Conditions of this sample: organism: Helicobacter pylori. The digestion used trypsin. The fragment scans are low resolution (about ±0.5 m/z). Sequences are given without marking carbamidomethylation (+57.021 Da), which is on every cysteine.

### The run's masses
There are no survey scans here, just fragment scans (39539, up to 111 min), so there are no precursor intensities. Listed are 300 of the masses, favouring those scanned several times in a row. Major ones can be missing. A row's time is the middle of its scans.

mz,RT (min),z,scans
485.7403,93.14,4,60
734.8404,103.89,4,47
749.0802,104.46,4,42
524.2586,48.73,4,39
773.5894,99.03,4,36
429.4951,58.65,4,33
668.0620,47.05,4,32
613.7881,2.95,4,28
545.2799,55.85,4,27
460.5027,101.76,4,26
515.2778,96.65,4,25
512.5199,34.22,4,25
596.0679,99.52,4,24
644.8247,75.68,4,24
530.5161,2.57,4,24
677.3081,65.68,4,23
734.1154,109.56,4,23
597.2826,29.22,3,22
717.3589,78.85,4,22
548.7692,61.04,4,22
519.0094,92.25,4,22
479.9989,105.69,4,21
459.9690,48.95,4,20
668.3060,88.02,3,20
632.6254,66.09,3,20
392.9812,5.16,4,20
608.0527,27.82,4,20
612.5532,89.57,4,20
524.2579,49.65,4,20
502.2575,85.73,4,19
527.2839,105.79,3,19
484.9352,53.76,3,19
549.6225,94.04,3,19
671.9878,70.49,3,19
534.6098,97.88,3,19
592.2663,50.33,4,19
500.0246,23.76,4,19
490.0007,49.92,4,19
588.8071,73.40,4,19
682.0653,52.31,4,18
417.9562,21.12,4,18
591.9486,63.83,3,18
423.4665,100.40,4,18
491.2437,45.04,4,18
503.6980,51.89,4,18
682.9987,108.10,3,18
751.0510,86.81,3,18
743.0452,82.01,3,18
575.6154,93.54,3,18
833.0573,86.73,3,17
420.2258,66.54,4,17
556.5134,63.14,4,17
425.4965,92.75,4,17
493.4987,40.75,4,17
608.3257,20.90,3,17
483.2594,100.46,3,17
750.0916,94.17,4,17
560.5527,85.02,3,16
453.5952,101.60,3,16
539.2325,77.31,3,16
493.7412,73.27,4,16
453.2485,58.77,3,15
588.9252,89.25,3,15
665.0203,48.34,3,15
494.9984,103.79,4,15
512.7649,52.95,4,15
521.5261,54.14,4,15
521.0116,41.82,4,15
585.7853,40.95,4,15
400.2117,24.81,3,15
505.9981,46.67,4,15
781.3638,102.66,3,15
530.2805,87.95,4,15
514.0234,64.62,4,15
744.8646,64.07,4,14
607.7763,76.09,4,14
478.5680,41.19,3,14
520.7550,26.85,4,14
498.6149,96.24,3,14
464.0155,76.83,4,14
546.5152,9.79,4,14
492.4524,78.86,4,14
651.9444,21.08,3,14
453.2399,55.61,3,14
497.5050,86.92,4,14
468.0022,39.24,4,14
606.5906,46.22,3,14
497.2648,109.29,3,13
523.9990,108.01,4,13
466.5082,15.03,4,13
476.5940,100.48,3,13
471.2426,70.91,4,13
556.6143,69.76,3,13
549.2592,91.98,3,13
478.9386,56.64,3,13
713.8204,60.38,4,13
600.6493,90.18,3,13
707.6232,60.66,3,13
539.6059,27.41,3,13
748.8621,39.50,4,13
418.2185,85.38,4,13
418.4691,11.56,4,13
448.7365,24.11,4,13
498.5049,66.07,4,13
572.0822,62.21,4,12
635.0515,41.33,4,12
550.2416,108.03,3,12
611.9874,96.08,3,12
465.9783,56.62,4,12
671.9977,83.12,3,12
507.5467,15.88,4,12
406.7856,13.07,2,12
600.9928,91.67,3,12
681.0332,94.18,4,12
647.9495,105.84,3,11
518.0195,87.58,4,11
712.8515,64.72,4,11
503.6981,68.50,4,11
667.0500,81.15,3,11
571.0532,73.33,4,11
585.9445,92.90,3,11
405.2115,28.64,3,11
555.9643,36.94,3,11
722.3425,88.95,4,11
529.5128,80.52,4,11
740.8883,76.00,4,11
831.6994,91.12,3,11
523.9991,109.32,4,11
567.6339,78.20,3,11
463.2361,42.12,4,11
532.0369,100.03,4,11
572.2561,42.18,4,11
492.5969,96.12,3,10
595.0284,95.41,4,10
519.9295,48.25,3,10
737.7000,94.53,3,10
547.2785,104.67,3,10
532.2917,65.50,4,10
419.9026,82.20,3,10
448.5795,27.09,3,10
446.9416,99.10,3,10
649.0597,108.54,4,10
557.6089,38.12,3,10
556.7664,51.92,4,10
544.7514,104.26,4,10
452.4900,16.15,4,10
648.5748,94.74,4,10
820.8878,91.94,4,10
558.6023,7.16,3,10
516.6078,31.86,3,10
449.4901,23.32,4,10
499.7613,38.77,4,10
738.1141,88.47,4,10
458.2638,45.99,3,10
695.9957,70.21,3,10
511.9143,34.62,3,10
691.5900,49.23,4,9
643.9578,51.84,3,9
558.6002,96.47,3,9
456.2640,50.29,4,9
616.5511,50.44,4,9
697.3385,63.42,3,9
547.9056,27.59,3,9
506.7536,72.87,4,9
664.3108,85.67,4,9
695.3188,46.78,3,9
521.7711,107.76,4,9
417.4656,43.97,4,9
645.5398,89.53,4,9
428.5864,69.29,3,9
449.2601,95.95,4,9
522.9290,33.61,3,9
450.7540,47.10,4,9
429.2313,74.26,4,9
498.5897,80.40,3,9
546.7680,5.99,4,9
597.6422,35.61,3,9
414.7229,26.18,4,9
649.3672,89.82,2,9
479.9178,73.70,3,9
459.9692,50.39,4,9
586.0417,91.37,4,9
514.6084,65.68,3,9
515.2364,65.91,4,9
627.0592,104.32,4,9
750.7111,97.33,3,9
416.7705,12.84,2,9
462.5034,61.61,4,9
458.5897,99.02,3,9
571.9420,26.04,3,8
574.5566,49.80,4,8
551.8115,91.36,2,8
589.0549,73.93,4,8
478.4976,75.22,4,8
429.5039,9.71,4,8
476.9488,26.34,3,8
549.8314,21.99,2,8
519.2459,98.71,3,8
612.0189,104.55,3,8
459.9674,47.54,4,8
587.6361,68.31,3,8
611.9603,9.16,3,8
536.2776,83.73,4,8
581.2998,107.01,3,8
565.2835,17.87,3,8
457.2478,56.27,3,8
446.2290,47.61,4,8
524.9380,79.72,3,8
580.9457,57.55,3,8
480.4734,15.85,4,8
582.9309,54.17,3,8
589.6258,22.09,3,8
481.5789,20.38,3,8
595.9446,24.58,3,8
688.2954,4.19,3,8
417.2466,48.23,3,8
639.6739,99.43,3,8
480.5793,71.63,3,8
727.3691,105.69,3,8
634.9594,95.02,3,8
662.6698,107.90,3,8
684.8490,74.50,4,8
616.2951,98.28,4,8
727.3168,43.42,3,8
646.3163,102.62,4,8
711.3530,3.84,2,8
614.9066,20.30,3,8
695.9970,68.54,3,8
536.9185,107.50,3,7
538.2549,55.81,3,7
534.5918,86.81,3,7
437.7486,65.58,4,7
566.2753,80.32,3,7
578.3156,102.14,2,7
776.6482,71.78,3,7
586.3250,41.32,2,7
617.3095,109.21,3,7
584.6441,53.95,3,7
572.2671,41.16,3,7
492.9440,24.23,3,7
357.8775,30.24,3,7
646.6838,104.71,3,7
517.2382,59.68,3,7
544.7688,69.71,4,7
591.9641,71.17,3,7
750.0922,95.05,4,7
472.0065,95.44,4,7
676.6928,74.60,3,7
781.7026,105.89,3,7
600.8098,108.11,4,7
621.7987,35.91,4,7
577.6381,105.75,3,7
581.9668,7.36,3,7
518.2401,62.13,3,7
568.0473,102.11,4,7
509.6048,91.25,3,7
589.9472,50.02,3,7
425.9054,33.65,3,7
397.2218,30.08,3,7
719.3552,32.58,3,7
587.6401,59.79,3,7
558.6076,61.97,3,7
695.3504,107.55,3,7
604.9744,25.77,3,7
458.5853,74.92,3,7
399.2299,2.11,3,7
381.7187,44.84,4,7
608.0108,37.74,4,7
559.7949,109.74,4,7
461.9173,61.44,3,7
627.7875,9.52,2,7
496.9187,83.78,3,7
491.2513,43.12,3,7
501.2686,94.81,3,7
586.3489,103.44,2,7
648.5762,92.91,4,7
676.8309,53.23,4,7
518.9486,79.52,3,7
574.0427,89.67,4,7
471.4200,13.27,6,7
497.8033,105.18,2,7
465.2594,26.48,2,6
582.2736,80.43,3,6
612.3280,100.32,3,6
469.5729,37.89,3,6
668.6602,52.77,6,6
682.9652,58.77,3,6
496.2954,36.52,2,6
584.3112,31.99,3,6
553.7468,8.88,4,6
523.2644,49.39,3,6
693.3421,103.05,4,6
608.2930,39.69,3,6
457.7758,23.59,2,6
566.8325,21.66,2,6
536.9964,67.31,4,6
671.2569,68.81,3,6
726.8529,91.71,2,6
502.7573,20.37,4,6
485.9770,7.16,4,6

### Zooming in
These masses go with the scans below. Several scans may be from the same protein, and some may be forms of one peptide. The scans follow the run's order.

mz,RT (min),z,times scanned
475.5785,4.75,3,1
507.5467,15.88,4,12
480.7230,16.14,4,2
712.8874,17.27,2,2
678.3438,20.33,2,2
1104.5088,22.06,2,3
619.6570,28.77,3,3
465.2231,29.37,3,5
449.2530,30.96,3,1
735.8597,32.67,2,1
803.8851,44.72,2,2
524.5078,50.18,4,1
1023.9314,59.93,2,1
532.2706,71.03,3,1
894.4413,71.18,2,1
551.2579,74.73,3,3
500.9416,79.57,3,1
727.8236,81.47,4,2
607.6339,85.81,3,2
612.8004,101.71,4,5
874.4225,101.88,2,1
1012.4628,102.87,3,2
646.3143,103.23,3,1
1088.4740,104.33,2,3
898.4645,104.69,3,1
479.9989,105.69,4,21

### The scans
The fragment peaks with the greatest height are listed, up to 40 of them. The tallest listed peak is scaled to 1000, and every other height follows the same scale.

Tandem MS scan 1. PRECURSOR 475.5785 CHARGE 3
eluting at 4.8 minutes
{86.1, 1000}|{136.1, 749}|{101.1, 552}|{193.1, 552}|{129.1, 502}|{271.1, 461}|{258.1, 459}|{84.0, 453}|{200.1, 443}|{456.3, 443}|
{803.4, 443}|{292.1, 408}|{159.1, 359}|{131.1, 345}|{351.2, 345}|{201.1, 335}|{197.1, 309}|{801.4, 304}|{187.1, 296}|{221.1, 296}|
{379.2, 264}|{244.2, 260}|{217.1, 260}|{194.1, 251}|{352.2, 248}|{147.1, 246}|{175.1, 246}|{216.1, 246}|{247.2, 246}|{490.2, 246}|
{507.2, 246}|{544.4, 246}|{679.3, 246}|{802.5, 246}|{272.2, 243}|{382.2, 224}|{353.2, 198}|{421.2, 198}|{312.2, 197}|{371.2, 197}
Assignments:
147.1: y1 +K
679.3: y6
271.1: y7^3+ +M
258.1: b2 +KE
371.2: b3 +L
803.4: b7
129.1: y1-H2O
101.1: a1
86.1: L/I immonium
Peptide call: KELEDMGKFSLK
Confidence: 0.98
Alternative assignments: none close

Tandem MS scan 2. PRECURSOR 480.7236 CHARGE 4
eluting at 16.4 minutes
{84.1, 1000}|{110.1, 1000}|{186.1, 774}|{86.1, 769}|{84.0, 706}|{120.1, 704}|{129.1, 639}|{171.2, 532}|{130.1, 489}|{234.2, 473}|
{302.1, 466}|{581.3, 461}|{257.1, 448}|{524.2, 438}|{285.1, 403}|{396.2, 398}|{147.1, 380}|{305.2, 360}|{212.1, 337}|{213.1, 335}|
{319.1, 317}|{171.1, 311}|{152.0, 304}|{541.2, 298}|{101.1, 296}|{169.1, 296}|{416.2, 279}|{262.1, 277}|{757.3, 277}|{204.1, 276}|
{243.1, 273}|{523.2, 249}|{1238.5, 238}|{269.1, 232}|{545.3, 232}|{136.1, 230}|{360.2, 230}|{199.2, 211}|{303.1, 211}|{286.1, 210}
Assignments:
147.1: y1 +K
581.3: y5
129.1: y1-H2O
243.1: y2-NH3
199.2: b2-NH3
101.1: a1
86.1: L/I immonium
136.1: Y immonium
Peptide call: QSEM(ox)ISSAELMDYASLK isolated at M+1
Confidence: 0.35
Alternative assignments: none close

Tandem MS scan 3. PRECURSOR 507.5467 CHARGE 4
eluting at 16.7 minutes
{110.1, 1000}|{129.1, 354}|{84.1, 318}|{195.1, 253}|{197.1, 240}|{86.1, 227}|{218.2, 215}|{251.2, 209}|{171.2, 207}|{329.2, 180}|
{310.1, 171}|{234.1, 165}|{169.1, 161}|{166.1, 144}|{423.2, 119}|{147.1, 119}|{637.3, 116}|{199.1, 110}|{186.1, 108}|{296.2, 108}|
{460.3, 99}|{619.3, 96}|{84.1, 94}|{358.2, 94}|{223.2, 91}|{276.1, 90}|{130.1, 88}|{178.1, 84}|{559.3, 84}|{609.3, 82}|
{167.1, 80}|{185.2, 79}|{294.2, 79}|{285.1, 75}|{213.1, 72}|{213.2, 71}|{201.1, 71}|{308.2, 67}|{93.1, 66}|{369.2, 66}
Assignments:
147.1: y1 +K
218.2: y2 +A
460.3: y4 +LE
559.3: y5 +V
251.2: b2 +IH
308.2: b3 +G
423.2: b4 +D
637.3: b6 +LT
129.1: y1-H2O
201.1: y2-NH3
619.3: b6-H2O
223.2: a2
609.3: a6
329.2: y3-H2O or y9^3+
86.1: L/I immonium
110.1: H immonium
Peptide call: IHGDLTLHGVTKPVVLEAK
Confidence: 0.90
Alternative assignments: none close

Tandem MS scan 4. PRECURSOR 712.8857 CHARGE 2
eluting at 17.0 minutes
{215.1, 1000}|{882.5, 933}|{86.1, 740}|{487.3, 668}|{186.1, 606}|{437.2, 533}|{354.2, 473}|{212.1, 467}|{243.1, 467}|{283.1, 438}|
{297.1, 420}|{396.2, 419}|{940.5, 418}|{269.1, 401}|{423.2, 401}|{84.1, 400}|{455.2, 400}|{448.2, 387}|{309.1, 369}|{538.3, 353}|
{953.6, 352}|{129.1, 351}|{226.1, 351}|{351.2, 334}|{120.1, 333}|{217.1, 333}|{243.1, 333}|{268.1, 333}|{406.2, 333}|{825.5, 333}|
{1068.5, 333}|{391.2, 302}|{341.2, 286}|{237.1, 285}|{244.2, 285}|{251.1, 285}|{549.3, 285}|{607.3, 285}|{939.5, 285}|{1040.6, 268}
Assignments:
487.3: y5
825.5: y9
882.5: y10 +G
953.6: y11 +A
1040.6: y12 +S
129.1: b2 +GA
341.2: y3-H2O
297.1: b4-NH3
455.2: b6-NH3
86.1: L/I immonium
Peptide call: GAANASAGPGAIAGVIK
Confidence: 0.90
Alternative assignments: none close

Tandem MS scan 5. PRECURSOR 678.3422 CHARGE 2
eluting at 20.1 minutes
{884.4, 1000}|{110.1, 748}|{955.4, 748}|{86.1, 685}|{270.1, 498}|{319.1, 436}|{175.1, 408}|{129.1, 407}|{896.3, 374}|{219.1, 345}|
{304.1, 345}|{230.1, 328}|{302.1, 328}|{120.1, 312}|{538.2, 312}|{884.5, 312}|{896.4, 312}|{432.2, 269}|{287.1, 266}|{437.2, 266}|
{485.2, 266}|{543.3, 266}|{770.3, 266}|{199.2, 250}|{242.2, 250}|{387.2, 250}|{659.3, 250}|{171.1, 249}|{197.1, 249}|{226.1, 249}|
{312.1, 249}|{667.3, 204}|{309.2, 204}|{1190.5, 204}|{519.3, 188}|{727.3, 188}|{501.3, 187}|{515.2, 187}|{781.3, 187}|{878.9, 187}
Assignments:
175.1: y1 +R
659.3: y5
884.4: y7 +PQ
955.4: y8 +A
770.3: y6-NH3
270.1: b3-H2O
781.3: b8-NH3
86.1: L/I immonium
Peptide call: SSLIAPQTYYGR
Confidence: 0.90
Alternative assignments: none close

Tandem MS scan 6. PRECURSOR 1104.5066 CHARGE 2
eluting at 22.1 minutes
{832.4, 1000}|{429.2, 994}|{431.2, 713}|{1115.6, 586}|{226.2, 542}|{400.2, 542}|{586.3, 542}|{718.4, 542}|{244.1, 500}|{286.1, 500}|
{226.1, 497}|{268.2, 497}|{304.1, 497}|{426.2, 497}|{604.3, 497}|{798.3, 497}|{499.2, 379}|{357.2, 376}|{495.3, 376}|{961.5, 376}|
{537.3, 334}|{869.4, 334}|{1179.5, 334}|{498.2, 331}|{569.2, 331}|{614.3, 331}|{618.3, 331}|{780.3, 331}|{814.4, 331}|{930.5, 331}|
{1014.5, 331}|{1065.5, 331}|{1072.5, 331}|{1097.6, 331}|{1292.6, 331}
Assignments:
718.4: y7
832.4: y8 +N
1179.5: y11 +TM(ox)V
1292.6: y12 +L
304.1: b3 +TDS
286.1: b3-H2O
586.3: b6-H2O
604.3: y5 or b6
Peptide call: TDSVSNGPSALTM(ox)VNGGQDLTK
Confidence: 0.90
Alternative assignments: none close

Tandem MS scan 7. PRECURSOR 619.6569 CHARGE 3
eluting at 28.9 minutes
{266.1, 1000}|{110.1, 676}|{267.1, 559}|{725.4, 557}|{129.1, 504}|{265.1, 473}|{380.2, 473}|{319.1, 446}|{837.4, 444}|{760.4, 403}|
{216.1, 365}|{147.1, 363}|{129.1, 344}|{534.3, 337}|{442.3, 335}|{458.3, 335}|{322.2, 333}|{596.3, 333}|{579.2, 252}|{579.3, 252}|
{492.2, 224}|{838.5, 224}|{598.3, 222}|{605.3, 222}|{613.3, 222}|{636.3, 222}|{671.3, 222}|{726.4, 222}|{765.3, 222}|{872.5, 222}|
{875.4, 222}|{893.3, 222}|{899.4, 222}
Assignments:
147.1: y1 +K
765.3: y12^2+
216.1: b2 +QS
872.5: b7
129.1: y1-H2O
458.3: b4 or y7^2+
Peptide call: QSIENWNARDLLRNK
Confidence: 0.80
Alternative assignments: none close

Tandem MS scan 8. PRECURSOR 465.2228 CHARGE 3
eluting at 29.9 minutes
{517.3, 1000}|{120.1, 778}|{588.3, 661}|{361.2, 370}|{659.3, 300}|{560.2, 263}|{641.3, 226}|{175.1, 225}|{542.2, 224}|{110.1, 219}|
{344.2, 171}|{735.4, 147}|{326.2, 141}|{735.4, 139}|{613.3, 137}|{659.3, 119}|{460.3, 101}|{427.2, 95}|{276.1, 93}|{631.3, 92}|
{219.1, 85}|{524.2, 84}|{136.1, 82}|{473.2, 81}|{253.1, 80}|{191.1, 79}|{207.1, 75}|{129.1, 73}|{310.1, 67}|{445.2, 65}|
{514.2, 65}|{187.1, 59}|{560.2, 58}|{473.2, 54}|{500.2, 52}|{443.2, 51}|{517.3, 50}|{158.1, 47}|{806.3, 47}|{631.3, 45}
Assignments:
588.3: y11^2+
219.1: b2 +M(ox)A
445.2: b4 +II
542.2: b5 +P
613.3: b6 +A
129.1: y1-H2O
524.2: b5-H2O
120.1: a1
191.1: a2
514.2: a5
110.1: b2^2+ or y2^2+
427.2: b4-H2O or y8^2+
Peptide call: M(ox)AIIPASMDMVAK
Confidence: 0.25
Alternative assignments: none close

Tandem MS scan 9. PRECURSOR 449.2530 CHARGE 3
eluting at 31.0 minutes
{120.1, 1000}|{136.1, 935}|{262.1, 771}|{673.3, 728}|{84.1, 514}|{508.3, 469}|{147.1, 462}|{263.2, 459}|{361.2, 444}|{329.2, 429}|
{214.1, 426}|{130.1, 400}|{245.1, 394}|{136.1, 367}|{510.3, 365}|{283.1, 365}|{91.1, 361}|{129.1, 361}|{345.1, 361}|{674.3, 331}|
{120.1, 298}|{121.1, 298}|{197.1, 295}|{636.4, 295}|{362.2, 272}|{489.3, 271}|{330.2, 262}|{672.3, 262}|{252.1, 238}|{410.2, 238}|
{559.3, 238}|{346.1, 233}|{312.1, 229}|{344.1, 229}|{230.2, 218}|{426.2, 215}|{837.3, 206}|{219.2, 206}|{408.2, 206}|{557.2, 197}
Assignments:
147.1: y1 +K
426.2: b4
837.3: b8
557.2: b10^2+ +DC
129.1: y1-H2O
408.2: b4-H2O
410.2: b8-H2O^2+
214.1: a2
Peptide call: KIIAQVIADCSK
Confidence: 0.45
Alternative assignments: TKDNVLANKNTK - 0.10
The fragments do not clearly separate these candidates.

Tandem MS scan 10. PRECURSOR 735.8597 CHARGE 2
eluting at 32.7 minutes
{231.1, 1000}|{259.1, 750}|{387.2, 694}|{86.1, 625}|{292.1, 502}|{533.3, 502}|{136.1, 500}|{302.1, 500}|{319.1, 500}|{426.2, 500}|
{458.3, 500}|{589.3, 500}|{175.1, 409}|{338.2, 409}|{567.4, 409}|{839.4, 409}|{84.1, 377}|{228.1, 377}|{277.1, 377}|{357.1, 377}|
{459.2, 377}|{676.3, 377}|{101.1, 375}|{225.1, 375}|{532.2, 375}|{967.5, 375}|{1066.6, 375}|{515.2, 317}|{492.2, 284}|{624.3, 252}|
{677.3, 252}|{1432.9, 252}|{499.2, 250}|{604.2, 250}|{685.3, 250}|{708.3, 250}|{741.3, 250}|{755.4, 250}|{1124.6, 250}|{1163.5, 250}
Assignments:
589.3: y5
676.3: y6 +S
839.4: y7 +Y
967.5: y9 +GA
1066.6: y10 +V
277.1: b2 +EF
1124.6: b10
458.3: y4-NH3
259.1: b2-H2O
387.2: b3-H2O
533.3: a5
604.2: a6
86.1: L/I immonium
136.1: Y immonium
Peptide call: EFQVGAYSNQSIK
Confidence: 0.99
Alternative assignments: none close

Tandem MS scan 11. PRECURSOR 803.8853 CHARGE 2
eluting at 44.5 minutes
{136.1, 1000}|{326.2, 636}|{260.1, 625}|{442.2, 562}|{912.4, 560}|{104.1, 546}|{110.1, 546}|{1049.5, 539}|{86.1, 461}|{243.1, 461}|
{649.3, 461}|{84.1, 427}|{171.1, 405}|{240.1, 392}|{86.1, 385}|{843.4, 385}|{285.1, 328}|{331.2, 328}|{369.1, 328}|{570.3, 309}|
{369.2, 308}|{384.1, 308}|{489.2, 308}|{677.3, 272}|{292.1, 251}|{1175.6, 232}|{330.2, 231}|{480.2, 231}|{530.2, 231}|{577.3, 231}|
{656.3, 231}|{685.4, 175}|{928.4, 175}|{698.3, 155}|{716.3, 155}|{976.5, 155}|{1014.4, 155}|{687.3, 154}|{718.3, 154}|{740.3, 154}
Assignments:
687.3: y6
1175.6: y10
260.1: b2 +MQ
243.1: b2-NH3
740.3: b7-NH3
331.2: y3 or b3
86.1: L/I immonium
136.1: Y immonium
Peptide call: MQATPLDYVQEPSK
Confidence: 0.90
Alternative assignments: none close

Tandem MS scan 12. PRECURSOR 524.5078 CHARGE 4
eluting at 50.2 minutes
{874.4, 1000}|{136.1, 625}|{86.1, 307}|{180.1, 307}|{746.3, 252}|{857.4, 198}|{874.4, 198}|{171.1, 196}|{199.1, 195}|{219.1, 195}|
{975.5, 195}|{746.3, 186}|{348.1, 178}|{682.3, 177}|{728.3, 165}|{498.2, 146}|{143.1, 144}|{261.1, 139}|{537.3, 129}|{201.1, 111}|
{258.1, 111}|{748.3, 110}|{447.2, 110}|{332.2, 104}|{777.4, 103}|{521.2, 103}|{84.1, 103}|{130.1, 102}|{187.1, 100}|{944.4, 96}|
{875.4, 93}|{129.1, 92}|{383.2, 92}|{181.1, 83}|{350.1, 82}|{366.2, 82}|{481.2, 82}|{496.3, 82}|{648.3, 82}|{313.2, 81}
Assignments:
171.1: y3^2+ +PPK
748.3: y6 +YPF
129.1: y1-H2O
130.1: y1-NH3
86.1: L/I immonium
136.1: Y immonium
Peptide call: NGANMDFCLPKVYPFPPK
Confidence: 0.70
Alternative assignments: RPEPIRDQNNATQQGENK - 0.15
The fragments do not clearly separate these candidates.

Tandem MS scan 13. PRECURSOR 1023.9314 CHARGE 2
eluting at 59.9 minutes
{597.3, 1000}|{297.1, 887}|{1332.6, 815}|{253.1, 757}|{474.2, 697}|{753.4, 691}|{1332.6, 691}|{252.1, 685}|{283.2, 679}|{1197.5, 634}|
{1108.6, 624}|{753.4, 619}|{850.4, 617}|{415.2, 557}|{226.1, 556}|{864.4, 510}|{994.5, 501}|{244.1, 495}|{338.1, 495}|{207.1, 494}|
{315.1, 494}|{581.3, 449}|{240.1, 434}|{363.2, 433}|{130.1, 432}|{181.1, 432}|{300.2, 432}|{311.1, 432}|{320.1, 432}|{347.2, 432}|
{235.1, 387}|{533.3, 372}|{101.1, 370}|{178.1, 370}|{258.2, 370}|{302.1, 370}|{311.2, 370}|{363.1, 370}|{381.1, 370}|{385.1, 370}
Assignments:
533.3: y4
1197.5: y9
300.2: b3 +IGE
381.1: b4-H2O
850.4: y6 or b9
Peptide call: IGEVHDGAATMDWMEQEK
Confidence: 0.60
Alternative assignments: none close

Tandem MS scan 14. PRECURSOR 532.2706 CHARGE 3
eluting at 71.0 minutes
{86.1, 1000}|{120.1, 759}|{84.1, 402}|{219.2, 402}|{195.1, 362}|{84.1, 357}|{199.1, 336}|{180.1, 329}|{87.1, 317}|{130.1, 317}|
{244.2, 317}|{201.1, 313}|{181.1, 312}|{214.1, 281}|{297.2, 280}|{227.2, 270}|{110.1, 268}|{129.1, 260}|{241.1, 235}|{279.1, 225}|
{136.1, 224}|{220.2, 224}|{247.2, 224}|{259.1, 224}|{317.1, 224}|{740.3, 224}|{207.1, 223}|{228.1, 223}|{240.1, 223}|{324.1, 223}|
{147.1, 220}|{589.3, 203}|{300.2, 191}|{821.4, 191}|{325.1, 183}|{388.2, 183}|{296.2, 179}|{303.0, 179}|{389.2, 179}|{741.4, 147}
Assignments:
147.1: y1 +K
195.1: y3^2+ +IE
388.2: y6^2+ +QEK
740.3: y12^2+
821.4: b7
129.1: y1-H2O
86.1: L/I immonium
136.1: Y immonium
Peptide call: DDEYKGLQEKIEK
Confidence: 0.60
Alternative assignments: none close

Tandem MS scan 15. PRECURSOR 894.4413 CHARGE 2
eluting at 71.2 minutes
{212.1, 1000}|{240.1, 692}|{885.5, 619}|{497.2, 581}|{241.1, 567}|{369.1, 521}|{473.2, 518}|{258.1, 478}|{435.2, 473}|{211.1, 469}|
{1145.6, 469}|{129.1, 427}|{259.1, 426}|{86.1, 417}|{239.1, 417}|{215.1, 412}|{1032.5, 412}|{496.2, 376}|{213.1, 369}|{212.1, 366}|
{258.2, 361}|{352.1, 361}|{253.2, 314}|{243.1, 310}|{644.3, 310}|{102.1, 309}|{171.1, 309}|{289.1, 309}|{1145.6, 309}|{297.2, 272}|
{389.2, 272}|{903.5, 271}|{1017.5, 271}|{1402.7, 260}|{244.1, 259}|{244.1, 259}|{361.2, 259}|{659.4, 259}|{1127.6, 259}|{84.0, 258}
Assignments:
389.2: y3 +ELK
659.4: y5 +RN
903.5: y7 +ML
1032.5: y8 +E
1145.6: y9 +L
1402.7: y11 +EQ
129.1: y1-H2O
1127.6: y9-H2O
239.1: b2-H2O
240.1: b2-NH3
369.1: b3-NH3
497.2: b4-H2O
86.1: L/I immonium
Peptide call: QQEEQLEMLRNELK
Confidence: 0.90
Alternative assignments: none close

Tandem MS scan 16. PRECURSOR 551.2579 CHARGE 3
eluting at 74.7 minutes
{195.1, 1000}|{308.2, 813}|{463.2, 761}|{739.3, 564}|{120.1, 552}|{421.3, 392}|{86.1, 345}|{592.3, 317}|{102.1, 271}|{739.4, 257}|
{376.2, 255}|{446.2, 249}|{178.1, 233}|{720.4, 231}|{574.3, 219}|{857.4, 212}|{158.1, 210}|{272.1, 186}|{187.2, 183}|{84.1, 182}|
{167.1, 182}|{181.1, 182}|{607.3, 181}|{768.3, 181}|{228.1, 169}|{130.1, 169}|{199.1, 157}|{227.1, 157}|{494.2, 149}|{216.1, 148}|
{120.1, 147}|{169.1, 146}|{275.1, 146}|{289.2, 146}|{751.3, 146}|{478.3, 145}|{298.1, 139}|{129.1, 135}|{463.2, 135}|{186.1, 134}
Assignments:
494.2: y4
768.3: y6 +NC
186.1: b2 +GQ
129.1: y1-H2O
130.1: y1-NH3
751.3: y6-NH3
169.1: b2-NH3
158.1: a2
86.1: L/I immonium
Peptide call: GQICVNVLNCMSEK
Confidence: 0.35
Alternative assignments: none close

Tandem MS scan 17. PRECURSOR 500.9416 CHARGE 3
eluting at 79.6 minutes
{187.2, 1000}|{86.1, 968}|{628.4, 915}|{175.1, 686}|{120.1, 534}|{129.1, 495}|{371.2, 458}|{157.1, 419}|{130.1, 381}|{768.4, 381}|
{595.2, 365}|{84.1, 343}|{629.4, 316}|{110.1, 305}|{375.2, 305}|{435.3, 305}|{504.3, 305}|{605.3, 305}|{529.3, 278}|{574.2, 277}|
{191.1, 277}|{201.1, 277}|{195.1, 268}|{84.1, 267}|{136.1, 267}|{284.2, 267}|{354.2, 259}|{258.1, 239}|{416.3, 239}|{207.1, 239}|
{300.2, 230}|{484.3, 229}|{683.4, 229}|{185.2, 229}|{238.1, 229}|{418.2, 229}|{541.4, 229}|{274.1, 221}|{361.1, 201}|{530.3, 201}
Assignments:
574.2: y5
129.1: b2 +GA
628.4: b6
371.2: b7^2+ +I
86.1: L/I immonium
629.4: b6 M+1
Peptide call: GANAKWIEGSLNLK
Confidence: 0.98
Alternative assignments: none close

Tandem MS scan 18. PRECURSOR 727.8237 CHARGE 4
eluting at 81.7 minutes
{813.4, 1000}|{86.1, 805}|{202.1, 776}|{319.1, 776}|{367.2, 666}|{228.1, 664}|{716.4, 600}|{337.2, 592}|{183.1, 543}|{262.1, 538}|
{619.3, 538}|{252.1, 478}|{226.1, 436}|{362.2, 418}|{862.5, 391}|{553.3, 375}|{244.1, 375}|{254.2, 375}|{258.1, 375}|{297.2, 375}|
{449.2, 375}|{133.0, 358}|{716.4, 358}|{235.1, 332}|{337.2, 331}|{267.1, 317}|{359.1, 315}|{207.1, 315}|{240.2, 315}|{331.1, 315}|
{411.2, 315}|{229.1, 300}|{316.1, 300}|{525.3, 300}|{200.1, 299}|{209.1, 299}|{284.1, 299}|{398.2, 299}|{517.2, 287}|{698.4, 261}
Assignments:
698.4: y13^2+
517.2: b5
200.1: y2-H2O
86.1: L/I immonium
Peptide call: SISDNADEEANMSFDAFLEKSAQTSAK isolated at M+2
Confidence: 0.10
Alternative assignments: SISDNADEEAN(deam)MSFDAFLEKSAQTSAK isolated at M+1 - 0.10; SISDN(deam)ADEEANMSFDAFLEKSAQTSAK isolated at M+1 - 0.05
The extra dalton could be deamidation or an isotope peak.

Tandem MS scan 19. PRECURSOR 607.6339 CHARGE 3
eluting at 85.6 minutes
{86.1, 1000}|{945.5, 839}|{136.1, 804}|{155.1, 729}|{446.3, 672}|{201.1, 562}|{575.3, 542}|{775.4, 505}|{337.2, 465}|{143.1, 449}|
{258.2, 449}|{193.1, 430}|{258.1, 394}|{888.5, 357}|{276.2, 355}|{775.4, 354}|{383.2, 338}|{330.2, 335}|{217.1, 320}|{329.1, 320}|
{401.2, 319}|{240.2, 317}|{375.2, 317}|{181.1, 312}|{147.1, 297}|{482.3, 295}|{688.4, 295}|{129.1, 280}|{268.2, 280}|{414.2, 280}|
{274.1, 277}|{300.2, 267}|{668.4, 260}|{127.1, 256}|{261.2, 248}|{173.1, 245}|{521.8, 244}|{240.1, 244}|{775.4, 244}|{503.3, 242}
Assignments:
147.1: y1 +K
276.2: y2 +E
775.4: y6
888.5: y7 +I
575.3: y9^2+ +LF
173.1: b2 +DG
129.1: y1-H2O
155.1: b2-H2O
86.1: L/I immonium
Peptide call: DGNALDSLFIKNEQEK
Confidence: 0.80
Alternative assignments: none close

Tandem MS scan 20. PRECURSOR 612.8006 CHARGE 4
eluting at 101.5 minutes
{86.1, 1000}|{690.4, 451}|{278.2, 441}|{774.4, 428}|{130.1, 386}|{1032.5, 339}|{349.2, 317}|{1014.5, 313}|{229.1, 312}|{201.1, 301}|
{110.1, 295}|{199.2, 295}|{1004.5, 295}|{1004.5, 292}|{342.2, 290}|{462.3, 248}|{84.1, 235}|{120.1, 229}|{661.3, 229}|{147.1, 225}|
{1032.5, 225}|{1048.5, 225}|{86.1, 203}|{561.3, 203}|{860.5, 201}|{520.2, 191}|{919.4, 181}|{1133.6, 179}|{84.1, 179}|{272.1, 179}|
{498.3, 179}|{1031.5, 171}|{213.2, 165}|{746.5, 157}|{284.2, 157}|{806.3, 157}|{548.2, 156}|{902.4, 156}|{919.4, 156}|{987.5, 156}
Assignments: -
Peptide call: unidentified

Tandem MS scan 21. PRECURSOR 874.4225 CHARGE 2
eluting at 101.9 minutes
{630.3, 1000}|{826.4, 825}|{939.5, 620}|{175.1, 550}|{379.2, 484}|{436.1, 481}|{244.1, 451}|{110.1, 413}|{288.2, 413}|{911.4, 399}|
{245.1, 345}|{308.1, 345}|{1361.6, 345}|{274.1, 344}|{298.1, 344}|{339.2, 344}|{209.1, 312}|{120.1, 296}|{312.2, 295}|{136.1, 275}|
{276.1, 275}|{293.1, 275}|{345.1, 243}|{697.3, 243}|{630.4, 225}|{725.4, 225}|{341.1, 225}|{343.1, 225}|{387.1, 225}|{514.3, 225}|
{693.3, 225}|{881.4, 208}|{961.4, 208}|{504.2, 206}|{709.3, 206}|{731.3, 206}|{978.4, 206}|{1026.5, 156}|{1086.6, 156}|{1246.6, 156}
Assignments:
175.1: y1 +R
274.1: y2 +V
725.4: y7
826.4: y8 +T
939.5: y9 +L
1086.6: y10 +F
1246.6: y11 +C
1361.6: y12 +D
387.1: b3 +ILC
209.1: b2-H2O
110.1: H immonium
120.1: F immonium
Peptide call: ILCDCFLTSGLGHVR
Confidence: 0.99
Alternative assignments: none close

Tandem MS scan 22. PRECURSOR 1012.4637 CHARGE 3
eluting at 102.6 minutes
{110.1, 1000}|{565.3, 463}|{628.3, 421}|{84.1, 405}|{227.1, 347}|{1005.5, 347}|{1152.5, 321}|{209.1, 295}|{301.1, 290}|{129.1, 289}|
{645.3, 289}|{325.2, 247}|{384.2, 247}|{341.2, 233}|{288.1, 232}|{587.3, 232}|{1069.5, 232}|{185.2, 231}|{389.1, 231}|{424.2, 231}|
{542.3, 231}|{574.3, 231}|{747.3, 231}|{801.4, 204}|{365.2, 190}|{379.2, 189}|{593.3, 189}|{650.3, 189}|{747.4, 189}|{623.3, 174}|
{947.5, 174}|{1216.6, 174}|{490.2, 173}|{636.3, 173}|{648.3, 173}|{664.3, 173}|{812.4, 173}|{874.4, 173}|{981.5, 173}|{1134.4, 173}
Assignments:
565.3: y5
664.3: y6 +V
801.4: y7 +H
874.4: y15^2+
650.3: b5
1152.5: b10
645.3: b11^2+ +H
129.1: y1-H2O
301.1: y3-H2O
947.5: y8-NH3
227.1: b2-NH3
747.3: b6-NH3
1134.4: b10-H2O
110.1: H immonium
Peptide call: KDMQFNDTTAHIEVNPETYHVFVDGK
Confidence: 0.90
Alternative assignments: none close

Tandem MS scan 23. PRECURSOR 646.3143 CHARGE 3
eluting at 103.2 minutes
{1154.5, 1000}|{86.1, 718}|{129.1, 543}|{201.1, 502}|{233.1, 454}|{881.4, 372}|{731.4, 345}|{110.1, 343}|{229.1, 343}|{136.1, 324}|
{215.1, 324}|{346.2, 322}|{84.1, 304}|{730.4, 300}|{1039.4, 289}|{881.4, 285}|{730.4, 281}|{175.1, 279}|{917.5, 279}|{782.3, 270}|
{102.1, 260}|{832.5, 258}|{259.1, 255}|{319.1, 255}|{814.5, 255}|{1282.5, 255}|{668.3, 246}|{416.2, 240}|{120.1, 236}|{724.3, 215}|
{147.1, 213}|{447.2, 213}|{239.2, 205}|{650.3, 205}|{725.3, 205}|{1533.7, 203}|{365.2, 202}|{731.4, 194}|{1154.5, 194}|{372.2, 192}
Assignments: -
Peptide call: no reliable match

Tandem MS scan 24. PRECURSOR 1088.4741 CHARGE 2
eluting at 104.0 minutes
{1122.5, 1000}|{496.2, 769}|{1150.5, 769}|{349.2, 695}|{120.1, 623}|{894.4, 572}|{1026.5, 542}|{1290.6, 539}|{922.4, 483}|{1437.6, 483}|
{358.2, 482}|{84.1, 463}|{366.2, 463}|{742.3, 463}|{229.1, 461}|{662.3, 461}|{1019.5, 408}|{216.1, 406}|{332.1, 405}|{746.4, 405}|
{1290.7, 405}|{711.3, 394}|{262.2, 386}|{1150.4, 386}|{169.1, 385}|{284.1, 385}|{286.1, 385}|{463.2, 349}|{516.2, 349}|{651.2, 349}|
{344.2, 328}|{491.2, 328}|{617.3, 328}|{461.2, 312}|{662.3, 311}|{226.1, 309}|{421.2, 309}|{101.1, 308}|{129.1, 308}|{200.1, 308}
Assignments:
496.2: y4
711.3: y6 +SQ
1026.5: y9 +PAF
662.3: b5
922.4: b7 +PY
1019.5: b8 +P
1150.5: b9 +M
129.1: y1-H2O
742.3: b6-NH3
894.4: a7
262.2: y2 or b2
349.2: y3 or a3
Peptide call: FNDERPYPMPAFSQFSDK
Confidence: 0.90
Alternative assignments: none close

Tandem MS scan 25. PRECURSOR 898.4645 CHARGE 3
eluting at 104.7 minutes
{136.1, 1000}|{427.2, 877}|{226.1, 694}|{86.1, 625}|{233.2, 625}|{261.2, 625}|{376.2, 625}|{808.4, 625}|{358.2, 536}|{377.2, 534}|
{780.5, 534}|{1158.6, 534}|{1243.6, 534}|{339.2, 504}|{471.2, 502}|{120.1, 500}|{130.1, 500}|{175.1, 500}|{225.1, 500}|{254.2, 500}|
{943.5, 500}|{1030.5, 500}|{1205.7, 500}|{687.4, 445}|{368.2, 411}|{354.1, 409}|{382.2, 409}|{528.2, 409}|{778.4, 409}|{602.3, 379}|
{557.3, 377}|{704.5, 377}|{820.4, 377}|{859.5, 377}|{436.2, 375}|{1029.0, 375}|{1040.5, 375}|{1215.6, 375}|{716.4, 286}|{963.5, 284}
Assignments:
175.1: y1 +R
704.5: y5
943.5: y15^2+
1029.0: y17^2+ +NG
427.2: b4
376.2: b7^2+ +PIN
808.4: b8 +G
1243.6: b12
963.5: y7-NH3 or y16-NH3^2+
86.1: L/I immonium
136.1: Y immonium
Peptide call: GNVRPINGYSQGVELELYYRPIR
Confidence: 0.90
Alternative assignments: none close

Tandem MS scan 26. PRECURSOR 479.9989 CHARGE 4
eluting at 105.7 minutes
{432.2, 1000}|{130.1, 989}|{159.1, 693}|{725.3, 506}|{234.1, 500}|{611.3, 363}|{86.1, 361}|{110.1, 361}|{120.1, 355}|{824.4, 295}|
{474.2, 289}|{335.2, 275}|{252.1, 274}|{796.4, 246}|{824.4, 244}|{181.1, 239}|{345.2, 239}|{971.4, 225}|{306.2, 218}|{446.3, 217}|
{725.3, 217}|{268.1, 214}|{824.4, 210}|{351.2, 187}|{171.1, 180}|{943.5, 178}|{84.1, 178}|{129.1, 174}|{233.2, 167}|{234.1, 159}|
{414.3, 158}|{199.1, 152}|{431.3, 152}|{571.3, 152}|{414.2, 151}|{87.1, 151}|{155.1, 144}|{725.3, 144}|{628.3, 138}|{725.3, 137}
Assignments:
234.1: y2 +SK
335.2: y3 +T
432.2: y4 +P
155.1: b2 +PG
474.2: b5 +YGV
611.3: b6 +H
306.2: b6^2+
725.3: b7 +N
824.4: b8 +V
971.4: b9 +F
129.1: y1-H2O
130.1: y1-NH3
414.3: y4-H2O
446.3: a5
86.1: L/I immonium
110.1: H immonium
120.1: F immonium
159.1: W immonium
Peptide call: PGYGVHNVFINWTPTSK
Confidence: 0.90
Alternative assignments: none close

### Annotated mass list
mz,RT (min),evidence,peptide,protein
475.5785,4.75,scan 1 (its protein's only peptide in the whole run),KELEDMGKFSLK,ABC transporter permease (A0ABD6QXK8) (rests on one peptide)
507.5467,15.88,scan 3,IHGDLTLHGVTKPVVLEAK,Polyisoprenoid-binding protein (A0A0J8GYW4)
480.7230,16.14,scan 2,QSEM(ox)ISSAELMDYASLK isolated at M+1 (only a guess),-
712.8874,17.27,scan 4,GAANASAGPGAIAGVIK,Iron-regulated outer membrane protein FrpB (A0A7G1HNH9)
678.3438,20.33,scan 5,SSLIAPQTYYGR,Uncharacterized protein (A0AAN1JZ44)
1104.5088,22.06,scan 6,TDSVSNGPSALTM(ox)VNGGQDLTK,flaA
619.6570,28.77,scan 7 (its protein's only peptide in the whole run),QSIENWNARDLLRNK (uncertain),"Sodium:calcium antiporter (A0A518YGB1), if the peptide is right (rests on one peptide)"
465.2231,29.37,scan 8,M(ox)AIIPASMDMVAK (only a guess),"ubiX, if the peptide is right"
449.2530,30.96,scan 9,KIIAQVIADCSK (only a guess),"a variant or close relative of tsf, if the peptide is right"
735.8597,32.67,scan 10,EFQVGAYSNQSIK,flaA
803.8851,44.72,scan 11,MQATPLDYVQEPSK,nuoI
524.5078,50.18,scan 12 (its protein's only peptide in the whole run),NGANMDFCLPKVYPFPPK (uncertain),"DNA translocase FtsK (A0ABD6HI38), if the peptide is right (rests on one peptide)"
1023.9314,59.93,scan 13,IGEVHDGAATMDWMEQEK (uncertain),"fusA, if the peptide is right"
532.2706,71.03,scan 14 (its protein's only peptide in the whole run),DDEYKGLQEKIEK (uncertain),"DNA2/NAM7 helicase-like C-terminal domain-containing protein (A0A7Z6SQ68), if the peptide is right (rests on one peptide)"
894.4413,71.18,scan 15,QQEEQLEMLRNELK,DUF2130 domain-containing protein (A0ABD7CDZ9)
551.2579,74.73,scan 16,GQICVNVLNCMSEK (only a guess),"a variant or close relative of Toxin (A0A7K1P1H8), if the peptide is right"
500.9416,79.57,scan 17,GANAKWIEGSLNLK,Uncharacterized protein (A0AAE7DUD4)
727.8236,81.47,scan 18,SISDNADEEANMSFDAFLEKSAQTSAK isolated at M+2 (only a guess),"Aminodeoxyfutalosine nucleosidase (A0AAX0RL35), if the peptide is right"
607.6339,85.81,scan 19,DGNALDSLFIKNEQEK (uncertain),-
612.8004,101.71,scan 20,unassigned,-
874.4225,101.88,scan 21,ILCDCFLTSGLGHVR,CMP-N-acetylneuraminic acid synthetase (A0ABD7CE94)
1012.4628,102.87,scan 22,KDMQFNDTTAHIEVNPETYHVFVDGK,ureB
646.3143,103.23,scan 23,unassigned,-
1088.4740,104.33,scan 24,FNDERPYPMPAFSQFSDK,Cytochrome C (A0A518YH51)
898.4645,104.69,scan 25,GNVRPINGYSQGVELELYYRPIR,TonB-dependent receptor family protein (A0A7K1NZE2)
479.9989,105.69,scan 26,PGYGVHNVFINWTPTSK,TonB-dependent receptor (A0AB36KEU0)

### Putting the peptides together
- Scans 6 and 10: 2 peptides of Flagellin A (flaA, P0A0S1). These scans cover residues 146-158 and 311-332 of its 510 residues.